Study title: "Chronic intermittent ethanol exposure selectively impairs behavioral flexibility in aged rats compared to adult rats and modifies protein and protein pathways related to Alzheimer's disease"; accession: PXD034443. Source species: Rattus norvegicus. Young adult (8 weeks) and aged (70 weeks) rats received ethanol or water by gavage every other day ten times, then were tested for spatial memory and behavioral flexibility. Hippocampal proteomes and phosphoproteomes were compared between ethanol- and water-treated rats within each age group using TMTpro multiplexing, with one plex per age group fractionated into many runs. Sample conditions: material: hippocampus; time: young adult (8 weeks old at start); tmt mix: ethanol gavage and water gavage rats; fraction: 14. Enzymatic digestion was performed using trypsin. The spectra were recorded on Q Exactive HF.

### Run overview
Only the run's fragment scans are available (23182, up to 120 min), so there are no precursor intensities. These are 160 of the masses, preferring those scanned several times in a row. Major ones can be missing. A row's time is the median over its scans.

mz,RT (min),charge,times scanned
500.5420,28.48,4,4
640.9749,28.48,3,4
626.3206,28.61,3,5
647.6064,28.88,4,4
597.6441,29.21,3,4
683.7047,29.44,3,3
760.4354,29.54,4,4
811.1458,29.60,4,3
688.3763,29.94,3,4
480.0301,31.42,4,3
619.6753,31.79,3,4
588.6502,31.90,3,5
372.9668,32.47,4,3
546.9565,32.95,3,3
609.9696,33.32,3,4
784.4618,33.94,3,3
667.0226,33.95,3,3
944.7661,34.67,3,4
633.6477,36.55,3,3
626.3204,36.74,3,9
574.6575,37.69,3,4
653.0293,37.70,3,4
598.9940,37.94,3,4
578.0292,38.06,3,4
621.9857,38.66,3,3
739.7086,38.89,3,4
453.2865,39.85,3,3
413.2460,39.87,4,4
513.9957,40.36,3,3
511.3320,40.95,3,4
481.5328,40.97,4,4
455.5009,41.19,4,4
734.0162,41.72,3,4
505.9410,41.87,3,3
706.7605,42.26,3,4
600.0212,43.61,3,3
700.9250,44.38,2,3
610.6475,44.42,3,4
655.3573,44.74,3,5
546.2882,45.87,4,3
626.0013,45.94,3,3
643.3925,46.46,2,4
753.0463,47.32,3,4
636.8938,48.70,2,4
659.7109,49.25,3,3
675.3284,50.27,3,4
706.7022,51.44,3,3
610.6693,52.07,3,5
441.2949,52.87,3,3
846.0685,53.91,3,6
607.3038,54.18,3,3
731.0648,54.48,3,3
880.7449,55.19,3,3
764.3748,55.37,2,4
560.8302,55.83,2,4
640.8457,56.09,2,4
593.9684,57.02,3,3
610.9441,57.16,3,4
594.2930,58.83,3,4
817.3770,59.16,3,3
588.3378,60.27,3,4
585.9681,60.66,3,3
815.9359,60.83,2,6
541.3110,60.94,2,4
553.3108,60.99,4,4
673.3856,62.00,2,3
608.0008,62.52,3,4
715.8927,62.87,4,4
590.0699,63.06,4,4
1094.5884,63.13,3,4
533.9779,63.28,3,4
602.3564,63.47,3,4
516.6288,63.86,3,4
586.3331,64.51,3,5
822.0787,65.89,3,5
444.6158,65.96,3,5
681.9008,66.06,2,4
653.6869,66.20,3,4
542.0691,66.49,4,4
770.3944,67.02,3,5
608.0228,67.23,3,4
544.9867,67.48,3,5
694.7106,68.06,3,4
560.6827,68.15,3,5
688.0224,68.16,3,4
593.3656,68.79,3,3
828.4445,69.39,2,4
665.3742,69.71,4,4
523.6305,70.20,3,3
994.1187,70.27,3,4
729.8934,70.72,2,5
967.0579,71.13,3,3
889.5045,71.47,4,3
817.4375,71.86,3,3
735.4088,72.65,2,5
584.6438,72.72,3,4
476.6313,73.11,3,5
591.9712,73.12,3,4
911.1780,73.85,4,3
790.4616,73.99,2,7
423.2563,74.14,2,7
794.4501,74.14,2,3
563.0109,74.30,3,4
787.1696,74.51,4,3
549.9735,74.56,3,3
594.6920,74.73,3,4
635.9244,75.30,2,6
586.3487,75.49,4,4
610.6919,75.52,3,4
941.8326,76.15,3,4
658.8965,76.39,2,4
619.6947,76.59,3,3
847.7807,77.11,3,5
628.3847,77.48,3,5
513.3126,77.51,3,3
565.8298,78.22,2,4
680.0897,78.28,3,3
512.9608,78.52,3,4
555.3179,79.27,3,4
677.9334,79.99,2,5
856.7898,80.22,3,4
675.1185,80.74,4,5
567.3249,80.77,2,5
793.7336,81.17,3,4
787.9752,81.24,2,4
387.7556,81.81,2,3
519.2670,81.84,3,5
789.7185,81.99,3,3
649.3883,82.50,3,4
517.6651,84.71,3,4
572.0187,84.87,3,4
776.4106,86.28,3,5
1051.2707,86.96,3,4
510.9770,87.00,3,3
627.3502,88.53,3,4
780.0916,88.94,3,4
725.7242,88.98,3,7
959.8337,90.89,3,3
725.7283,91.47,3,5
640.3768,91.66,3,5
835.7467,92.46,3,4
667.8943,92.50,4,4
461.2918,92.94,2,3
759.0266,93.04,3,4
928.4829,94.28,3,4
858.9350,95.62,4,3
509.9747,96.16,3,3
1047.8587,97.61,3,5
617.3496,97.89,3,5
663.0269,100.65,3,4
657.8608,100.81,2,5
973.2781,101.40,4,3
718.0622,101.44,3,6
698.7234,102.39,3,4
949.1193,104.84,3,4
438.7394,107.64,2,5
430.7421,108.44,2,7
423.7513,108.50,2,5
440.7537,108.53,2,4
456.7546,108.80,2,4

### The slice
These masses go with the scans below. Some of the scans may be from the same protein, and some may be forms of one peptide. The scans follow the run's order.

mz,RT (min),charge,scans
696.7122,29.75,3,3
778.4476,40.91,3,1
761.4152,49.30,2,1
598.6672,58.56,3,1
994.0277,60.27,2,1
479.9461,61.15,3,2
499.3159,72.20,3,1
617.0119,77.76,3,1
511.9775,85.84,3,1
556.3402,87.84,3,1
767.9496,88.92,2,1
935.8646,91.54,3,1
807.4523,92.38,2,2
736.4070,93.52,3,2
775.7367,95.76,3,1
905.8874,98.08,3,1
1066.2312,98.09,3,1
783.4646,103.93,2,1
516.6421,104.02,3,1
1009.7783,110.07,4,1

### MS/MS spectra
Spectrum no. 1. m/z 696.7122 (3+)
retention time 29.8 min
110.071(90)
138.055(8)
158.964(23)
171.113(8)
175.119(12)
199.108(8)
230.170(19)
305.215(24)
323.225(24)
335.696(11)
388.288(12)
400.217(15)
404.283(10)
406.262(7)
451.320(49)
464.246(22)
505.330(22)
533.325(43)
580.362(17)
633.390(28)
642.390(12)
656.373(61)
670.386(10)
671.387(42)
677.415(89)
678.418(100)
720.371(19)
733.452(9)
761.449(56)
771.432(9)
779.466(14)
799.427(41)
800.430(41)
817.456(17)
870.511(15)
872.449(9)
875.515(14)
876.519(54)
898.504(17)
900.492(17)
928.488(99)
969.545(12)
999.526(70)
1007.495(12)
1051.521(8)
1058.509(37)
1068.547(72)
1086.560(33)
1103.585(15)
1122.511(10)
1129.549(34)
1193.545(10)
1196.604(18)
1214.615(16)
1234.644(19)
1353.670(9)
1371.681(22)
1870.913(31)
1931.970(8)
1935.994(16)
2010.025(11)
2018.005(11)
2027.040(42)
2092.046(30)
Marked peaks: imm H 110.07, cleaved tag 305.22, b3 2+ 335.70, b4 2+ 400.22, b1 404.28, y1 451.32, b5 2+ 464.25, a2 505.33, b2 533.33, y2 580.36, a3 642.39, b3 670.39, y3 677.42, a4 771.43, b4 799.43, b4 isotope 800.43, y5 875.52
Top hit: (+304.21)-VEHEQASQPTPEK(+304.21)
Estimated confidence: 0.99
Not ruled out: none close
Protein: Dystrobrevin, alpha (Dtna, A0A8I6AQU5)

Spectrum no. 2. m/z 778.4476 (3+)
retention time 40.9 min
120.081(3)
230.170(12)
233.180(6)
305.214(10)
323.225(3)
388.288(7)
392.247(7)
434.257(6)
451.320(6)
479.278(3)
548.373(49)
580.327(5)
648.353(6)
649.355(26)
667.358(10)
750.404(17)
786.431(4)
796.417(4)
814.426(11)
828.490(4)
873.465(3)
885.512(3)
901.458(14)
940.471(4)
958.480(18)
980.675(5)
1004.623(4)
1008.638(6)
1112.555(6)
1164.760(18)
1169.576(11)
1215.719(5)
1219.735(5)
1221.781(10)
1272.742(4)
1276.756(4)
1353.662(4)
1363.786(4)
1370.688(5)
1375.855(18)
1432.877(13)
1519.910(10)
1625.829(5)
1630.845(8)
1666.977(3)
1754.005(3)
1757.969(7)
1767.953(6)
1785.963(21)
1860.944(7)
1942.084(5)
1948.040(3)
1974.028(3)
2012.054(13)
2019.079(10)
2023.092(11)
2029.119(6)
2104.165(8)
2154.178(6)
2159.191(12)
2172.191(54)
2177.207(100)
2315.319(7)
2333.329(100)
Marked peaks: imm F 120.08, cleaved tag 305.21, b1 392.25, y1 451.32, b2 479.28, y2 548.37, b3 580.33, b4 667.36, a5 786.43, b5-H2O 796.42, b5 814.43, int PGGPSK(+304.21) 828.49, a6 873.47, b6 901.46, b7-H2O 940.47, b7 958.48, y3 980.68, b9 1112.56, y5 1164.76, b10 1169.58, y6 1221.78, b12 1353.66, y8 1375.86, y9 1432.88, y10 1519.91, y11 1666.98, y12 1754.01, a13 1757.97, b13-H2O 1767.95, b13 1785.96, y14 1942.08, prec 2333.33
Top hit: (+304.21)-SSTSFSGPGGPSK(+304.21)PK(+304.21)
Estimated confidence: 0.99
Not ruled out: none close
Protein: Tether containing UBX domain for GLUT4 (Aspscr1, A6HLH6)

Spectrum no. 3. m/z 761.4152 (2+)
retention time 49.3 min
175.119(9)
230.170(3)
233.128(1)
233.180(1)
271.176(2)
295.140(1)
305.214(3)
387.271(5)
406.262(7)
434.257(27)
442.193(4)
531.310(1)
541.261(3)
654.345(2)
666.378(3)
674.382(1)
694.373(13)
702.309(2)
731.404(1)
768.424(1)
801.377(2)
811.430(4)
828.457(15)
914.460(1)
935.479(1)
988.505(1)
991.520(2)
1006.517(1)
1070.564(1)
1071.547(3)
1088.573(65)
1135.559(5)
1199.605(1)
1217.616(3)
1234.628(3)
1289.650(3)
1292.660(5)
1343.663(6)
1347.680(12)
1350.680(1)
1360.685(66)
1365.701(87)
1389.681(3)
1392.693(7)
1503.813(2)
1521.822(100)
Marked peaks: y1 175.12, y2-NH3 271.18, cleaved tag 305.21, y3 387.27, a1 406.26, b1 434.26, int PGSAE 442.19, b2 531.31, int PGSAEV 541.26, a3 666.38, y6 674.38, b3 694.37, y7 731.40, y8-NH3 811.43, y8 828.46, b6 935.48, b7-H2O 988.51, y9 991.52, b7 1006.52, y10-H2O 1070.56, y10-NH3 1071.55, y10 1088.57, b8 1135.56, b9 1234.63, prec 1521.82
Top hit: (+304.21)-EPYPGSAEVIR
Estimated confidence: 0.99
Not ruled out: none close
Protein: Neurexin-1 (Nrxn1, Q63372)

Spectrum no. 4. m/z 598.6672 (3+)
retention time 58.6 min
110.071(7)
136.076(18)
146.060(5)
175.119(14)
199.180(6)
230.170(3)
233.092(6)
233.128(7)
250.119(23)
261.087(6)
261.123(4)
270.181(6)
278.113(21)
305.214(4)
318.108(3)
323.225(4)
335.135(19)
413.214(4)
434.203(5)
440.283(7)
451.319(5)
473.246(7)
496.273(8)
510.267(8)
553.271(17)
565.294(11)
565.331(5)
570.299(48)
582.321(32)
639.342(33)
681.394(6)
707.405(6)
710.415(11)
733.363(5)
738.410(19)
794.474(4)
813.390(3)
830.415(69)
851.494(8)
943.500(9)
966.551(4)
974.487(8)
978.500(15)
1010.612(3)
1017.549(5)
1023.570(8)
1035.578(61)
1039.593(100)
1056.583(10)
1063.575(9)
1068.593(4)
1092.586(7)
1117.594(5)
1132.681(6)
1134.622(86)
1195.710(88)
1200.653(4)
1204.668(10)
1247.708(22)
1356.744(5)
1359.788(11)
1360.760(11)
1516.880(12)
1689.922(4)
Marked peaks: imm Y 136.08, y1 175.12, int GVI 270.18, cleaved tag 305.21, y4 473.25, y5-NH3 553.27, b2-NH3 565.29, y5 570.30, b2 582.32, b3 639.34, a4 710.42, y6 733.36, b4 738.41, y7-NH3 813.39, y7 830.42, b5 851.49, y8 943.50, y9 1056.58
Top hit: (+304.21)-NYGVIIPYPPSNR
Estimated confidence: 0.99
Not ruled out: none close
Protein: Cytoplasmic FMR1-interacting protein (Cyfip2, A0A0G2JT63)

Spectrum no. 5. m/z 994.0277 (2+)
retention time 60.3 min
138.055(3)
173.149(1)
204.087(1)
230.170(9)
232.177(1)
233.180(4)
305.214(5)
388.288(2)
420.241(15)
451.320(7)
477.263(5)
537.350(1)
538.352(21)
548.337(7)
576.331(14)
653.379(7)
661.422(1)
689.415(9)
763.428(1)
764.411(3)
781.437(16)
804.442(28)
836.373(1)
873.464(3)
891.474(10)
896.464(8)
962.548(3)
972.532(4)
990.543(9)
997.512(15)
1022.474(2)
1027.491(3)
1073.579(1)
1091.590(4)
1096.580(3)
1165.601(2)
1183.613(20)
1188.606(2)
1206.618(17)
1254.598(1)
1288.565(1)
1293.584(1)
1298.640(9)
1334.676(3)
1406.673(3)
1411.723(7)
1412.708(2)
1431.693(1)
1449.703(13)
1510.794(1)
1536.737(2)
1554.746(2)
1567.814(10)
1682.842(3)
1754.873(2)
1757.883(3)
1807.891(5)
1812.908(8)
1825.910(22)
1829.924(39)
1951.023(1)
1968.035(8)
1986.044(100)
Marked peaks: cleaved tag 305.21, b1 420.24, y1 451.32, b2 477.26, y2 538.35, a3 548.34, b3 576.33, y3 653.38, a4 661.42, b4 689.42, y4-H2O 763.43, y4-NH3 764.41, y4 781.44, b5 804.44, b6-H2O 873.46, b6 891.47, y5 896.46, a7 962.55, b7-H2O 972.53, b7 990.54, y6 997.51, b8-H2O 1073.58, b8 1091.59, y7 1096.58, y8-H2O 1165.60, y8 1183.61, b9-H2O 1188.61, b9 1206.62, y9 1298.64, b10 1334.68, y10 1411.72, b11-H2O 1431.69, b11 1449.70, y11 1510.79, b12 1536.74, y12 1567.81
Top hit: (+304.21)-DGVLDSVTDQDSK(+304.21)
Estimated confidence: 0.99
Not ruled out: none close
Protein: Ig kappa chain C region, A allele (P01836)

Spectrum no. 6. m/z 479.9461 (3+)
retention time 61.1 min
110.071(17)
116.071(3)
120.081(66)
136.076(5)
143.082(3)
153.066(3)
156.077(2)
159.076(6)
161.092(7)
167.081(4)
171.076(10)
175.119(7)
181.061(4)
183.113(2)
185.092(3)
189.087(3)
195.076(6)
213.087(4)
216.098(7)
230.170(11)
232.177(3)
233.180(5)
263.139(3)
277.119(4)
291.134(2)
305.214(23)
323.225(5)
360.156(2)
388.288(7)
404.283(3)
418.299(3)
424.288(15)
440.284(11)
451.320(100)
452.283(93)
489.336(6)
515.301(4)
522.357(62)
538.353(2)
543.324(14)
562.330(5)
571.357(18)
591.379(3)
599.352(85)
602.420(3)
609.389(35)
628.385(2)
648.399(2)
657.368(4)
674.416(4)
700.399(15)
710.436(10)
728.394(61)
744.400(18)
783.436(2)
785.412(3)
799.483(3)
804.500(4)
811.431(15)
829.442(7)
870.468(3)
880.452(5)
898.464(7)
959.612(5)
Marked peaks: imm F 120.08, int SA 159.08, int TS-CO 161.09, int TS-H2O 171.08, int TS 189.09, int FE 277.12, cleaved tag 305.21, a1 424.29, y1 451.32, b1 452.28, y2 522.36, a2 571.36, y3-H2O 591.38, b2 599.35, y3 609.39, a3 700.40, y4 710.44, b3 728.39, b4-H2O 811.43, b4 829.44, b5-H2O 898.46
Top hit: (+304.21)-FFETSAK(+304.21)
Estimated confidence: 0.99
Not ruled out: none close
Protein: small monomeric GTPase (Rab10, M0R717) (or a close relative)

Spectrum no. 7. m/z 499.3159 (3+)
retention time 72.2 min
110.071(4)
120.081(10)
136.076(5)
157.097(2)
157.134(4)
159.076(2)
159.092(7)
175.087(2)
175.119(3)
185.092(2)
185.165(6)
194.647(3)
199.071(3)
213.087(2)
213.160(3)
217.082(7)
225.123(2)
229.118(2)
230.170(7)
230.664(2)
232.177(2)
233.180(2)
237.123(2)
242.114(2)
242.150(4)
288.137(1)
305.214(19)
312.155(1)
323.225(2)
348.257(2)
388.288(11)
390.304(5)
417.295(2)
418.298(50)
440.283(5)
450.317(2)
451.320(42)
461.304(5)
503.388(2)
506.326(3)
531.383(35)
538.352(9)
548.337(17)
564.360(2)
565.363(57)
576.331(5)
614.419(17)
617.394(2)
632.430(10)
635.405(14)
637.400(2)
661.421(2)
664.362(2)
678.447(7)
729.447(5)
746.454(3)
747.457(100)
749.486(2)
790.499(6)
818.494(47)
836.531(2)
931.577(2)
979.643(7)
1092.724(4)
Marked peaks: int TD-H2O 199.07, int TD 217.08, cleaved tag 305.21, a1 390.30, b1 418.30, y1 451.32, a2 503.39, b2 531.38, y2-NH3 548.34, y2 565.36, b3-H2O 614.42, b3 632.43, y3-NH3 661.42, y3 678.45, b4-H2O 729.45, b4 747.46, y4 749.49, a5 790.50, b5 818.49, b6 931.58
Top hit: (+304.21)-LITDALNK(+304.21)
Estimated confidence: 0.99
Not ruled out: none close
Protein: cGMP-dependent protein kinase 2 (Prkg2, Q64595)

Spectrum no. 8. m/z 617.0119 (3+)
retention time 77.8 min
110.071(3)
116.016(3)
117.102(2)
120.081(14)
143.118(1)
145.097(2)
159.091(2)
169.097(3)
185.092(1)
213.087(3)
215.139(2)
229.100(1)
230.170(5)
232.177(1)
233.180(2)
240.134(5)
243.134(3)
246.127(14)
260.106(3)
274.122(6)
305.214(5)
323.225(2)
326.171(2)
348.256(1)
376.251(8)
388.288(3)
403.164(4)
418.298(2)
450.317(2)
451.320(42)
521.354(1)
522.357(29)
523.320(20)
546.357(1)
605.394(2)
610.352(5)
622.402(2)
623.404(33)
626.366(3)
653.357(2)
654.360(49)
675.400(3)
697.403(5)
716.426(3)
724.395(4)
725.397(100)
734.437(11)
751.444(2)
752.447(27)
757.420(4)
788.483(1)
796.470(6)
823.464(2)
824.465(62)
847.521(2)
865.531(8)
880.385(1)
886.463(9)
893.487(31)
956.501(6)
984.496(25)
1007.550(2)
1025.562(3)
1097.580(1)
Marked peaks: imm F 120.08, int IE-CO 215.14, int IE 243.13, int C(+57.02)I-CO 246.13, int VC(+57.02) 260.11, int C(+57.02)I 274.12, cleaved tag 305.21, a1 348.26, b1 376.25, int C(+57.02)IE 403.16, y1 451.32, y2 522.36, b2 523.32, y3-H2O 605.39, y3 623.40, a3 626.37, b3 654.36, a4 697.40, b4 725.40, y4-H2O 734.44, y4 752.45, a5 796.47, b5 824.47, y5-H2O 847.52, y5 865.53, a6 956.50, b6 984.50, y6-H2O 1007.55, y6 1025.56, b7 1097.58
Top hit: (+304.21)-AFMAVC(+57.02)IETAK(+304.21)
Estimated confidence: 0.99
Not ruled out: none close
Protein: E3 ubiquitin-protein ligase UBR4 (Ubr4, Q2TL32)

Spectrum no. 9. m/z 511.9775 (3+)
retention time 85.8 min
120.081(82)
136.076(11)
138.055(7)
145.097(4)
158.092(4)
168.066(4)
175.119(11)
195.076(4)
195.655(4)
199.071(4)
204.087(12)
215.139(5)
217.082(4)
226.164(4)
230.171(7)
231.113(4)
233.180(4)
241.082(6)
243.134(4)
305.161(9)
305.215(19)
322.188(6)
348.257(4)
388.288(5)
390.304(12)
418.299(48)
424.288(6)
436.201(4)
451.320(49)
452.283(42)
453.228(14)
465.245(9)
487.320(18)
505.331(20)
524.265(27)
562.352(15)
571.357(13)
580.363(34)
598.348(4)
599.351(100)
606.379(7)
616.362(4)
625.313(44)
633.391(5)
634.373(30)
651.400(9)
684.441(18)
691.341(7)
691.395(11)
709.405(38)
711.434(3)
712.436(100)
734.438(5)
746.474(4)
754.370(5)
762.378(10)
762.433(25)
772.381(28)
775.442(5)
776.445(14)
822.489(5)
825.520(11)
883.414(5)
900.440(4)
Marked peaks: imm F 120.08, int IE-CO 215.14, y1 2+ 226.16, int IE 243.13, cleaved tag 305.22, a1 424.29, y1 451.32, b1 452.28, y2-H2O 562.35, a2 571.36, y2 580.36, b2 599.35, a3 684.44, y3-H2O 691.40, y3 709.41, b3 712.44, y4 822.49, b4 825.52
Top hit: (+304.21)-FFLIEEK(+304.21)
Estimated confidence: 0.99
Not ruled out: none close
Protein: Transformation/transcription domain-associated protein (Trrap, A0ABK0M266)

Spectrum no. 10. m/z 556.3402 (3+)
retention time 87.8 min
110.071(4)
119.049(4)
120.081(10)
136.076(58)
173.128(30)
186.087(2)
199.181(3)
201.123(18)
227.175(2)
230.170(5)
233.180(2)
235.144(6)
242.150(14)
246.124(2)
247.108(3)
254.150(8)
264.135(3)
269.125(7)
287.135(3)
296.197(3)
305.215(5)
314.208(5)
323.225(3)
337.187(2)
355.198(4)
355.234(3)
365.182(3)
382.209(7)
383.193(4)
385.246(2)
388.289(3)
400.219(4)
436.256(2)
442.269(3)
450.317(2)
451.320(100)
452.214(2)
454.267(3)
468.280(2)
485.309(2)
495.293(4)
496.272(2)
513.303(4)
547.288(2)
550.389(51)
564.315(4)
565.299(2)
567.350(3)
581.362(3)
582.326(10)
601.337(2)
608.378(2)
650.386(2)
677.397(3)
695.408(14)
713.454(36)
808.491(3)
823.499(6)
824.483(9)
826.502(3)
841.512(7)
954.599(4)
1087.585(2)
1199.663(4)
Marked peaks: imm Y 136.08, a2 173.13, int QG 186.09, int LL-CO 199.18, b2 201.12, int LL 227.18, int LQ 242.15, int QGT-H2O 269.13, int QGT 287.14, b3-H2O 296.20, cleaved tag 305.22, b3 314.21, int LLQ 355.23, int GTIL 385.25, int LQGT 400.22, b4 442.27, y1 451.32, y2 550.39, b6-H2O 582.33, b7-H2O 695.41, y3 713.45, b8-H2O 808.49, y4-H2O 823.50, y4-NH3 824.48, b8 826.50, y4 841.51, y5 954.60, b11-NH3 1199.66
Top hit: SLLQGTILQYVK(+304.21)
Estimated confidence: 0.99
Not ruled out: none close
Protein: Cytoplasmic FMR1-interacting protein (Cyfip2, A0A0G2JT63)

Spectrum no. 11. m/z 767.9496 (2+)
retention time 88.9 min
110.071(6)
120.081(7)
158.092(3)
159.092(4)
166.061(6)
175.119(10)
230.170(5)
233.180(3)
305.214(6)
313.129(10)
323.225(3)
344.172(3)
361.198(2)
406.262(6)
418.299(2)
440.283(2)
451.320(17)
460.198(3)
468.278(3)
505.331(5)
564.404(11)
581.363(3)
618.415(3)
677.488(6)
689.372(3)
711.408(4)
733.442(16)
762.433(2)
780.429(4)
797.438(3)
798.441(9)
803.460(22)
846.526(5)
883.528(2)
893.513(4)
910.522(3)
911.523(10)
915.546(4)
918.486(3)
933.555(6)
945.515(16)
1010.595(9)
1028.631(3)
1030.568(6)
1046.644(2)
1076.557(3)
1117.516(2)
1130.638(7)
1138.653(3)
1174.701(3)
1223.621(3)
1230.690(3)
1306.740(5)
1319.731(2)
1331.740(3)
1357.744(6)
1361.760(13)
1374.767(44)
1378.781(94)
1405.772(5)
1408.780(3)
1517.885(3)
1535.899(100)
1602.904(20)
Marked peaks: y1-NH3 158.09, imm W 159.09, y1 175.12, cleaved tag 305.21, y2-NH3 344.17, y2 361.20, b1 406.26, b2 505.33, b3 618.42, y5 689.37, b4 733.44, b5 846.53, b6-H2O 915.55, b6 933.56, b7-H2O 1028.63, y8 1030.57, b7 1046.64, b8 1174.70
Top hit: (+304.21)-TVLDLSLQWR
Estimated confidence: 0.90
Not ruled out: none close
Protein: Tether containing UBX domain for GLUT4 (Aspscr1, A6HLH6)

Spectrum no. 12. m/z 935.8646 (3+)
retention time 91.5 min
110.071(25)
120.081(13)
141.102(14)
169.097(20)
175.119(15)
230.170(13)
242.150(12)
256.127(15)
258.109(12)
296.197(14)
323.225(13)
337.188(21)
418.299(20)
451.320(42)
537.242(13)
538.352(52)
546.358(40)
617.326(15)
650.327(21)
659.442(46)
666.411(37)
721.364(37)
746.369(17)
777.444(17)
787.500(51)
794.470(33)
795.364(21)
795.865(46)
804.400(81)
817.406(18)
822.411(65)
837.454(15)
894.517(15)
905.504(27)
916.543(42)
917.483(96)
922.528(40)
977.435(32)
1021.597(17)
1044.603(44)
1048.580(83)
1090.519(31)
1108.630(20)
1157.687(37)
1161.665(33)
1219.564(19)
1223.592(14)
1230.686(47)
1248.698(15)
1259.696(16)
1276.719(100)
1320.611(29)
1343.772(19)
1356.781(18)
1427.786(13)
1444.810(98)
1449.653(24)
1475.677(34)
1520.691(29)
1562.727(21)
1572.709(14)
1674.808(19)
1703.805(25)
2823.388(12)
Marked peaks: imm H 110.07, int PA-CO 141.10, int PA 169.10, int PAS 256.13, int QE 258.11, int PAPA 337.19, y1 451.32, b5 537.24, y2 538.35, b6 650.33, y3 666.41, b7 721.36, y4-NH3 777.44, y4 794.47, b8-H2O 804.40, b8 822.41, y5-NH3 905.50, b9-H2O 917.48, y5 922.53, y6 1021.60, b10 1048.58, y7 1108.63, b11 1161.67, b12-H2O 1230.69, b12 1248.70, y9-NH3 1259.70, y9 1276.72, b13-H2O 1343.77, y11-NH3 1427.79, y11 1444.81
Top hit: HAAQELATLLLSLPAPASVQQQSK(+304.21)
Estimated confidence: 0.99
Not ruled out: none close
Protein: E3 ubiquitin-protein ligase UBR4 (Ubr4, Q2TL32)

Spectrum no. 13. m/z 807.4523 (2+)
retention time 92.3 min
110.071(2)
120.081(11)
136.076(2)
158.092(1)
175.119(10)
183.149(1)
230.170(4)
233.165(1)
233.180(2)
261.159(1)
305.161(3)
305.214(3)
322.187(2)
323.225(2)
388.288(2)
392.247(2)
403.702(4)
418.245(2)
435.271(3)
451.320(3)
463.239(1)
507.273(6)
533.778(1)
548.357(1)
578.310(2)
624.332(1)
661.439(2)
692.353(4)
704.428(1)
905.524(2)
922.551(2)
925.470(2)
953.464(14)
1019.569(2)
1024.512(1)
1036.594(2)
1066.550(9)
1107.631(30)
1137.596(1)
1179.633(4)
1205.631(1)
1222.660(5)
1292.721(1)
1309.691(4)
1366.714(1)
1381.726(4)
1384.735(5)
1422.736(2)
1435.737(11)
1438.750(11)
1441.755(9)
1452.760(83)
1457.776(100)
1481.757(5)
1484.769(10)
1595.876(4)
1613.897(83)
Marked peaks: imm F 120.08, y1-NH3 158.09, y1 175.12, y2-NH3 305.16, cleaved tag 305.21, y2 322.19, b1 392.25, y3-NH3 418.25, y3 435.27, b2 507.27, y4 548.36, b3 578.31, y5 661.44, b4 692.35, y7-NH3 905.52, y7 922.55, a6 925.47, b6 953.46, y8-NH3 1019.57, y8 1036.59, b7 1066.55, y9 1107.63, b8 1179.63, y10-NH3 1205.63, y10 1222.66, b9 1292.72, prec 1613.90
Top hit: (+304.21)-SDANNFLILFR
Estimated confidence: 0.99
Not ruled out: none close
Protein: Calmodulin-regulated spectrin-associated protein 2 (Camsap2, D4AEC2)

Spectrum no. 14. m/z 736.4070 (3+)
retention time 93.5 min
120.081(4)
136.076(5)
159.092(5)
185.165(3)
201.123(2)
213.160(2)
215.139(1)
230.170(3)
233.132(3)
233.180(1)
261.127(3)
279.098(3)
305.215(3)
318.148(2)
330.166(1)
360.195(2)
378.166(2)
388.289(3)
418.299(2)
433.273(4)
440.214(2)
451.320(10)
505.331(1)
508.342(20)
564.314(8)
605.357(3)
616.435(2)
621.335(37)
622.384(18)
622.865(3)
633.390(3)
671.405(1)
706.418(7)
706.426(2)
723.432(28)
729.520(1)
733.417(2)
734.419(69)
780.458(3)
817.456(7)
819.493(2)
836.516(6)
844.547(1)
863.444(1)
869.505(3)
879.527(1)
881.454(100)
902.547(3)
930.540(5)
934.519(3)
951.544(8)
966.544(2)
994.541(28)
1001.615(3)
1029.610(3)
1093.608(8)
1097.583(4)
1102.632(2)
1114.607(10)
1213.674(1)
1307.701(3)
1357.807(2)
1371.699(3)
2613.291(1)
Marked peaks: imm Y 136.08, int LV-CO 185.17, int LV 213.16, int IT 215.14, int IM(+15.99)-CO 233.13, int IM(+15.99) 261.13, int YD 279.10, cleaved tag 305.22, int GIM(+15.99) 318.15, int DIT 330.17, int M(+15.99)LV 360.20, int VYD 378.17, b2 433.27, y1 451.32, y2 508.34, b3 564.31, y3-NH3 605.36, b4 621.34, y3 622.38, a5 706.43, y4 723.43, b5 734.42, b6-CH4SO 817.46, y5-NH3 819.49, y5 836.52, b6-H2O 863.44, b6 881.45, b7-CH4SO 930.54, y6-NH3 934.52, y6 951.54, a7 966.54, b7 994.54, b8-CH4SO 1029.61, b8 1093.61, y7-NH3 1097.58, y7 1114.61, y8 1213.67, b10-CH4SO 1307.70, b10 1371.70
Top hit: (+304.21)-GAMGIM(+15.99)LVYDITNGK(+304.21)
Estimated confidence: 0.99
Not ruled out: none close
Protein: small monomeric GTPase (Rab10, M0R717)

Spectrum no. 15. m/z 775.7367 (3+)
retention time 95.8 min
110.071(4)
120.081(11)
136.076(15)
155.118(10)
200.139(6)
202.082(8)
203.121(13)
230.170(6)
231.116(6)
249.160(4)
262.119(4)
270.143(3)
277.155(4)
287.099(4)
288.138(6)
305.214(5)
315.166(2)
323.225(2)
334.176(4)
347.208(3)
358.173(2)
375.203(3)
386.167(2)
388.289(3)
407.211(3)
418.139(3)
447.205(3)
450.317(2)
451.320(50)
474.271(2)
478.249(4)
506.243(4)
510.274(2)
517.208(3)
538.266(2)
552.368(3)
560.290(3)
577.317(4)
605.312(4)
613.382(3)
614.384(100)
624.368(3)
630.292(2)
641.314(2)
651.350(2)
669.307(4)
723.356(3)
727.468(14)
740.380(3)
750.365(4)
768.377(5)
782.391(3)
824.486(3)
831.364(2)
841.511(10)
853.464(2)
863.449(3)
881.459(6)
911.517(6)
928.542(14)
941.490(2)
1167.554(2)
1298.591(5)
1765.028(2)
Marked peaks: imm F 120.08, imm Y 136.08, int SN 202.08, a2 203.12, b2 231.12, int LY-CO 249.16, int GFG 262.12, int LY 277.16, int DGN 287.10, b3 288.14, cleaved tag 305.21, int SNI 315.17, int GLY 334.18, int GNVS 358.17, int GFGL 375.20, int DGNV 386.17, int MDGN 418.14, y1 451.32, a6 577.32, b6 605.31, y2 614.38, y3 727.47, a7 740.38, b7-H2O 750.37, b7 768.38, y4-NH3 824.49, y4 841.51, a8 853.46, b8-H2O 863.45, b8 881.46, y5-NH3 911.52, y5 928.54, b12 1298.59
Top hit: VMGFGLYLMDGNVSNIYK(+304.21)
Estimated confidence: 0.99
Not ruled out: none close
Protein: Cytoplasmic FMR1-interacting protein (Cyfip2, A0A0G2JT63)

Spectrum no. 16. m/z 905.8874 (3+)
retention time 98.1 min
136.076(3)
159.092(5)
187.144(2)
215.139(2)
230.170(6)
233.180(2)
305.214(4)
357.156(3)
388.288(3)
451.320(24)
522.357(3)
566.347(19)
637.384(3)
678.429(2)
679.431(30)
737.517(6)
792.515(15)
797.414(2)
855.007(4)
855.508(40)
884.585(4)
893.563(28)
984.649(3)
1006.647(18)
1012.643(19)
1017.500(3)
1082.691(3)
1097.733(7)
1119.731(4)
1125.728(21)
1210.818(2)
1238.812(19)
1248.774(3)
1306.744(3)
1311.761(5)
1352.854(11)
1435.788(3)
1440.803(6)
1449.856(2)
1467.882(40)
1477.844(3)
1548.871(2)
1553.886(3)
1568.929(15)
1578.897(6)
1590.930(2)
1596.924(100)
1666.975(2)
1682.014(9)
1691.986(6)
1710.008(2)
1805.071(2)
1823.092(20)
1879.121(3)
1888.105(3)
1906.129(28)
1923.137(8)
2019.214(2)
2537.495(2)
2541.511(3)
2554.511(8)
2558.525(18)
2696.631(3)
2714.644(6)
Marked peaks: int IT-CO 187.14, int IT 215.14, cleaved tag 305.21, y1 451.32, y2 566.35, y3 679.43, b1 737.52, y4 792.52, b9 2+ 855.51, b2 884.59, y5 893.56, a3 984.65, y6 1006.65, b3 1012.64, a4 1097.73, y7 1119.73, b4 1125.73, a5 1210.82, b5 1238.81, y8 1248.77, b6 1352.85, b7 1467.88, y10 1477.84, a8 1568.93, y11 1590.93, b8 1596.92, a9 1682.01, b9-H2O 1691.99, b9 1710.01, b10-H2O 1805.07, b10 1823.09, b11-H2O 1906.13, b12-H2O 2019.21
Top hit: (+304.21)-K(+304.21)FQILNDEIITILDK(+304.21)
Estimated confidence: 0.99
Not ruled out: none close
Protein: a variant or close relative of Cytoplasmic FMR1-interacting protein (Cyfip2, A0A0G2JT63)

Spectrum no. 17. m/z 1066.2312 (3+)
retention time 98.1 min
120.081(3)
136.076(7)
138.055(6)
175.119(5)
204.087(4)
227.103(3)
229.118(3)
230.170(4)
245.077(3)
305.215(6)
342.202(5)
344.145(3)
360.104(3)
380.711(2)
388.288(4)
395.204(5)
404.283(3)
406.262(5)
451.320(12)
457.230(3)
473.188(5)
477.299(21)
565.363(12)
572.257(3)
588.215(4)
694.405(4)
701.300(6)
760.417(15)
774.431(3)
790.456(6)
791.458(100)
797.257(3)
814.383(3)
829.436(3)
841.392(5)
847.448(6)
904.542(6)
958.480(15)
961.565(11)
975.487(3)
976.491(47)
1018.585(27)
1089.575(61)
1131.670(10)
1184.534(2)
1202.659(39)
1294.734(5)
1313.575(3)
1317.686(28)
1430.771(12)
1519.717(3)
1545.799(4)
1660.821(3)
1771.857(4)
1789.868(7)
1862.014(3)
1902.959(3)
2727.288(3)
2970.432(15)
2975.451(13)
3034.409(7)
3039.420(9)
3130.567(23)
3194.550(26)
Marked peaks: imm Y 136.08, int PE 227.10, int LD 229.12, int DE 245.08, cleaved tag 305.22, int ILD 342.20, int DLD 344.15, int DDE 360.10, b1 406.26, y1 451.32, int LDLD 457.23, int LDDE 473.19, b2 477.30, y2 565.36, y3 694.41, b5 760.42, y4-NH3 774.43, y4 791.46, b6-H2O 829.44, b6 847.45, y5 904.54, b7-H2O 958.48, y6 961.57, b7 976.49, y7 1018.59, b8 1089.58, y8 1131.67, b9 1202.66, y9 1294.73, b10 1317.69, b11 1430.77, b12 1545.80, b13 1660.82, b14-H2O 1771.86, b14 1789.87, b15 1902.96
Top hit: (+304.21)-TAPGESEILDLDDELYLGGLPENK(+304.21)
Estimated confidence: 0.99
Not ruled out: none close
Protein: Neurexin-1 (Nrxn1, Q63372)

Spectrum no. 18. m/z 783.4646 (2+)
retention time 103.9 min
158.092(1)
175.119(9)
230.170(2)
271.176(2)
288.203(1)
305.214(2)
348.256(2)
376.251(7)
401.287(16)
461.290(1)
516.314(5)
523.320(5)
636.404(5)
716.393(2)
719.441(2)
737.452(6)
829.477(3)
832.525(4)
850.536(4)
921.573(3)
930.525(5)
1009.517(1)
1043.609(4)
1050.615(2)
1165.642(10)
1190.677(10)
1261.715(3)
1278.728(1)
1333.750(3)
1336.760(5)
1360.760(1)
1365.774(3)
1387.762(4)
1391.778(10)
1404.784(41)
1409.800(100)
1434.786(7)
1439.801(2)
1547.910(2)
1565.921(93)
Marked peaks: y1-NH3 158.09, y1 175.12, y2-NH3 271.18, y2 288.20, cleaved tag 305.21, a1 348.26, b1 376.25, y3 401.29, y4 516.31, b2 523.32, b3 636.40, y6 716.39, b4-H2O 719.44, b4 737.45, y7 829.48, b5-H2O 832.53, b5 850.54, b6 921.57, y8 930.53, y9 1043.61, b7 1050.62, b8 1165.64, y10 1190.68, b9 1278.73, prec 1565.92
Top hit: (+304.21)-AFLTLAEDILR
Estimated confidence: 0.99
Not ruled out: none close
Protein: small monomeric GTPase (Rab10, M0R717)

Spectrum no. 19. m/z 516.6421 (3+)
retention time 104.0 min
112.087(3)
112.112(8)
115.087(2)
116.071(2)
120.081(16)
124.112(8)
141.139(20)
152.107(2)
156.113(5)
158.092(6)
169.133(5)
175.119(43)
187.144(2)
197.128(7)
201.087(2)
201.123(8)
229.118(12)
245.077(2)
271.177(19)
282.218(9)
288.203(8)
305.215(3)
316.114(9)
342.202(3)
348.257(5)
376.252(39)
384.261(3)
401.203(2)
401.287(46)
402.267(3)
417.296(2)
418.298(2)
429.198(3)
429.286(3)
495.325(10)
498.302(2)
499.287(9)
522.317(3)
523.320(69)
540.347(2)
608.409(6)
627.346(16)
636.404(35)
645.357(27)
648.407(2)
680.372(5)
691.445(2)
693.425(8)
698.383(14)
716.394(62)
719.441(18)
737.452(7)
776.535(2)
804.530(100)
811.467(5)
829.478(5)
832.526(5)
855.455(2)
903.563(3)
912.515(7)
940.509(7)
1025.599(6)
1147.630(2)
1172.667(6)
Compared with scan 18, the neutral mass is about 18.01 Da lighter. The peaks in common include scan 18's b1, b2, b3, y1, y2, y3, y6 and y7. Moved by the same mass: scan 18's b4 to 719.44, b5 to 832.53, b6 to 903.56, b8 to 1147.63, y8 to 912.52.
Marked peaks: imm R-NH3 112.09, imm F 120.08, y1-NH3 158.09, int LT(-18.01)-CO 169.13, y1 175.12, int LT(-18.01) 197.13, int AE 201.09, int DI-CO 201.12, int DI 229.12, int ED 245.08, y2-NH3 271.18, y2 288.20, cleaved tag 305.22, int AED 316.11, int DIL 342.20, a1 348.26, b1 376.25, y3-NH3 384.26, y3 401.29, int LAED 429.20, a2 495.33, y4-H2O 498.30, y4-NH3 499.29, b2 523.32, a3 608.41, y5-H2O 627.35, b3 636.40, y5 645.36, a4 691.45, y6-H2O 698.38, y6 716.39, b4 719.44, a5 804.53, y7-H2O 811.47, y7 829.48, b5 832.53, b6 903.56, y8 912.52, y9 1025.60, b8 1147.63, y10 1172.67
Top hit: (+304.21)-AFLT(-18.01)LAEDILR
Estimated confidence: 0.75
Not ruled out: none close
Protein: small monomeric GTPase (Rab10, M0R717), if the peptide is right

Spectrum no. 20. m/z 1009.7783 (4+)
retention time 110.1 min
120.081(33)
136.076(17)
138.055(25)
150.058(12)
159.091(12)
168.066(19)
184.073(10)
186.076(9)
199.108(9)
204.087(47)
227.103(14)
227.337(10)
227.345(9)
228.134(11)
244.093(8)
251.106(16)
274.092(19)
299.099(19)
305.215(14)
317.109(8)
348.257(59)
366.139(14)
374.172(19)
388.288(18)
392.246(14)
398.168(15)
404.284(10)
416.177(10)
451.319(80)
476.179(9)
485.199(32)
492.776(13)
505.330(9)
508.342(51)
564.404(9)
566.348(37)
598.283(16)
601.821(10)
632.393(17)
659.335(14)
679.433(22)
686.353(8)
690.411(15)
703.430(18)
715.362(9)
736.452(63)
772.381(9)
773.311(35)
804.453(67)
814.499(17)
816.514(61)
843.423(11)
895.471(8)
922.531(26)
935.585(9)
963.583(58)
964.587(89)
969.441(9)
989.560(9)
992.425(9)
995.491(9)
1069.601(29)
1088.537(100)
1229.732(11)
Marked peaks: no ion series assigned
Top hit: not identified

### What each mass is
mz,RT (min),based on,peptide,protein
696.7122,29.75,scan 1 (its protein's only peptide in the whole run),(+304.21)-VEHEQASQPTPEK(+304.21),Dtna (rests on one peptide)
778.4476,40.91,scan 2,(+304.21)-SSTSFSGPGGPSK(+304.21)PK(+304.21),Aspscr1
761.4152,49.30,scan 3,(+304.21)-EPYPGSAEVIR,Nrxn1
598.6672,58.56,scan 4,(+304.21)-NYGVIIPYPPSNR,Cyfip2
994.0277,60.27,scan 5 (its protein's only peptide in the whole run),(+304.21)-DGVLDSVTDQDSK(+304.21),"Ig kappa chain C region, A allele (P01836) (rests on one peptide)"
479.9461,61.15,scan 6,(+304.21)-FFETSAK(+304.21),Rab10 (or a close relative)
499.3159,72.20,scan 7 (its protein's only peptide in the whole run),(+304.21)-LITDALNK(+304.21),Prkg2 (rests on one peptide)
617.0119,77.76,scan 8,(+304.21)-AFMAVC(+57.02)IETAK(+304.21),Ubr4
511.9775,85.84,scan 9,(+304.21)-FFLIEEK(+304.21),Trrap
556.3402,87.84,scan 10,SLLQGTILQYVK(+304.21),Cyfip2
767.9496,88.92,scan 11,(+304.21)-TVLDLSLQWR,Aspscr1
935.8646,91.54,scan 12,HAAQELATLLLSLPAPASVQQQSK(+304.21),Ubr4
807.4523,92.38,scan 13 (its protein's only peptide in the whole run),(+304.21)-SDANNFLILFR,Camsap2 (rests on one peptide)
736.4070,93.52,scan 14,(+304.21)-GAMGIM(+15.99)LVYDITNGK(+304.21),Rab10
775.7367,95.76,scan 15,VMGFGLYLMDGNVSNIYK(+304.21),Cyfip2
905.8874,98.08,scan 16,(+304.21)-K(+304.21)FQILNDEIITILDK(+304.21),a variant or close relative of Cyfip2
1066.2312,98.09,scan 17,(+304.21)-TAPGESEILDLDDELYLGGLPENK(+304.21),Nrxn1
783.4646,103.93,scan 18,(+304.21)-AFLTLAEDILR,Rab10
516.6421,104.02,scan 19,(+304.21)-AFLT(-18.01)LAEDILR (uncertain),"Rab10, if the peptide is right"
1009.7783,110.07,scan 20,unlabelled,-

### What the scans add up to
- Scans 2 and 11: 2 peptides of Tether containing UBX domain for GLUT4 (Aspscr1, A6HLH6). These scans cover residues 57-66 and 285-299 of its 575 residues.
- Scans 3 and 17: 2 peptides of Neurexin-1 (Nrxn1, Q63372). These scans cover residues 622-645 and 1438-1448 of its 1530 residues.
- Scans 4, 10, 15 and 16: 4 peptides of Cytoplasmic FMR1-interacting protein (Cyfip2, A0A0G2JT63) or of its close relatives.
- Scans 6, 14 and 18: 3 peptides of small monomeric GTPase (Rab10, M0R717). These scans cover residues 81-95, 148-154 and 162-172 of its 200 residues. 1 of the peptides could also come from a close relative. Scan 19 may belong here too.
- Scans 8 and 12: 2 peptides of E3 ubiquitin-protein ligase UBR4 (Ubr4, Q2TL32). These scans cover residues 2503-2526 and 4319-4329 of its 5194 residues.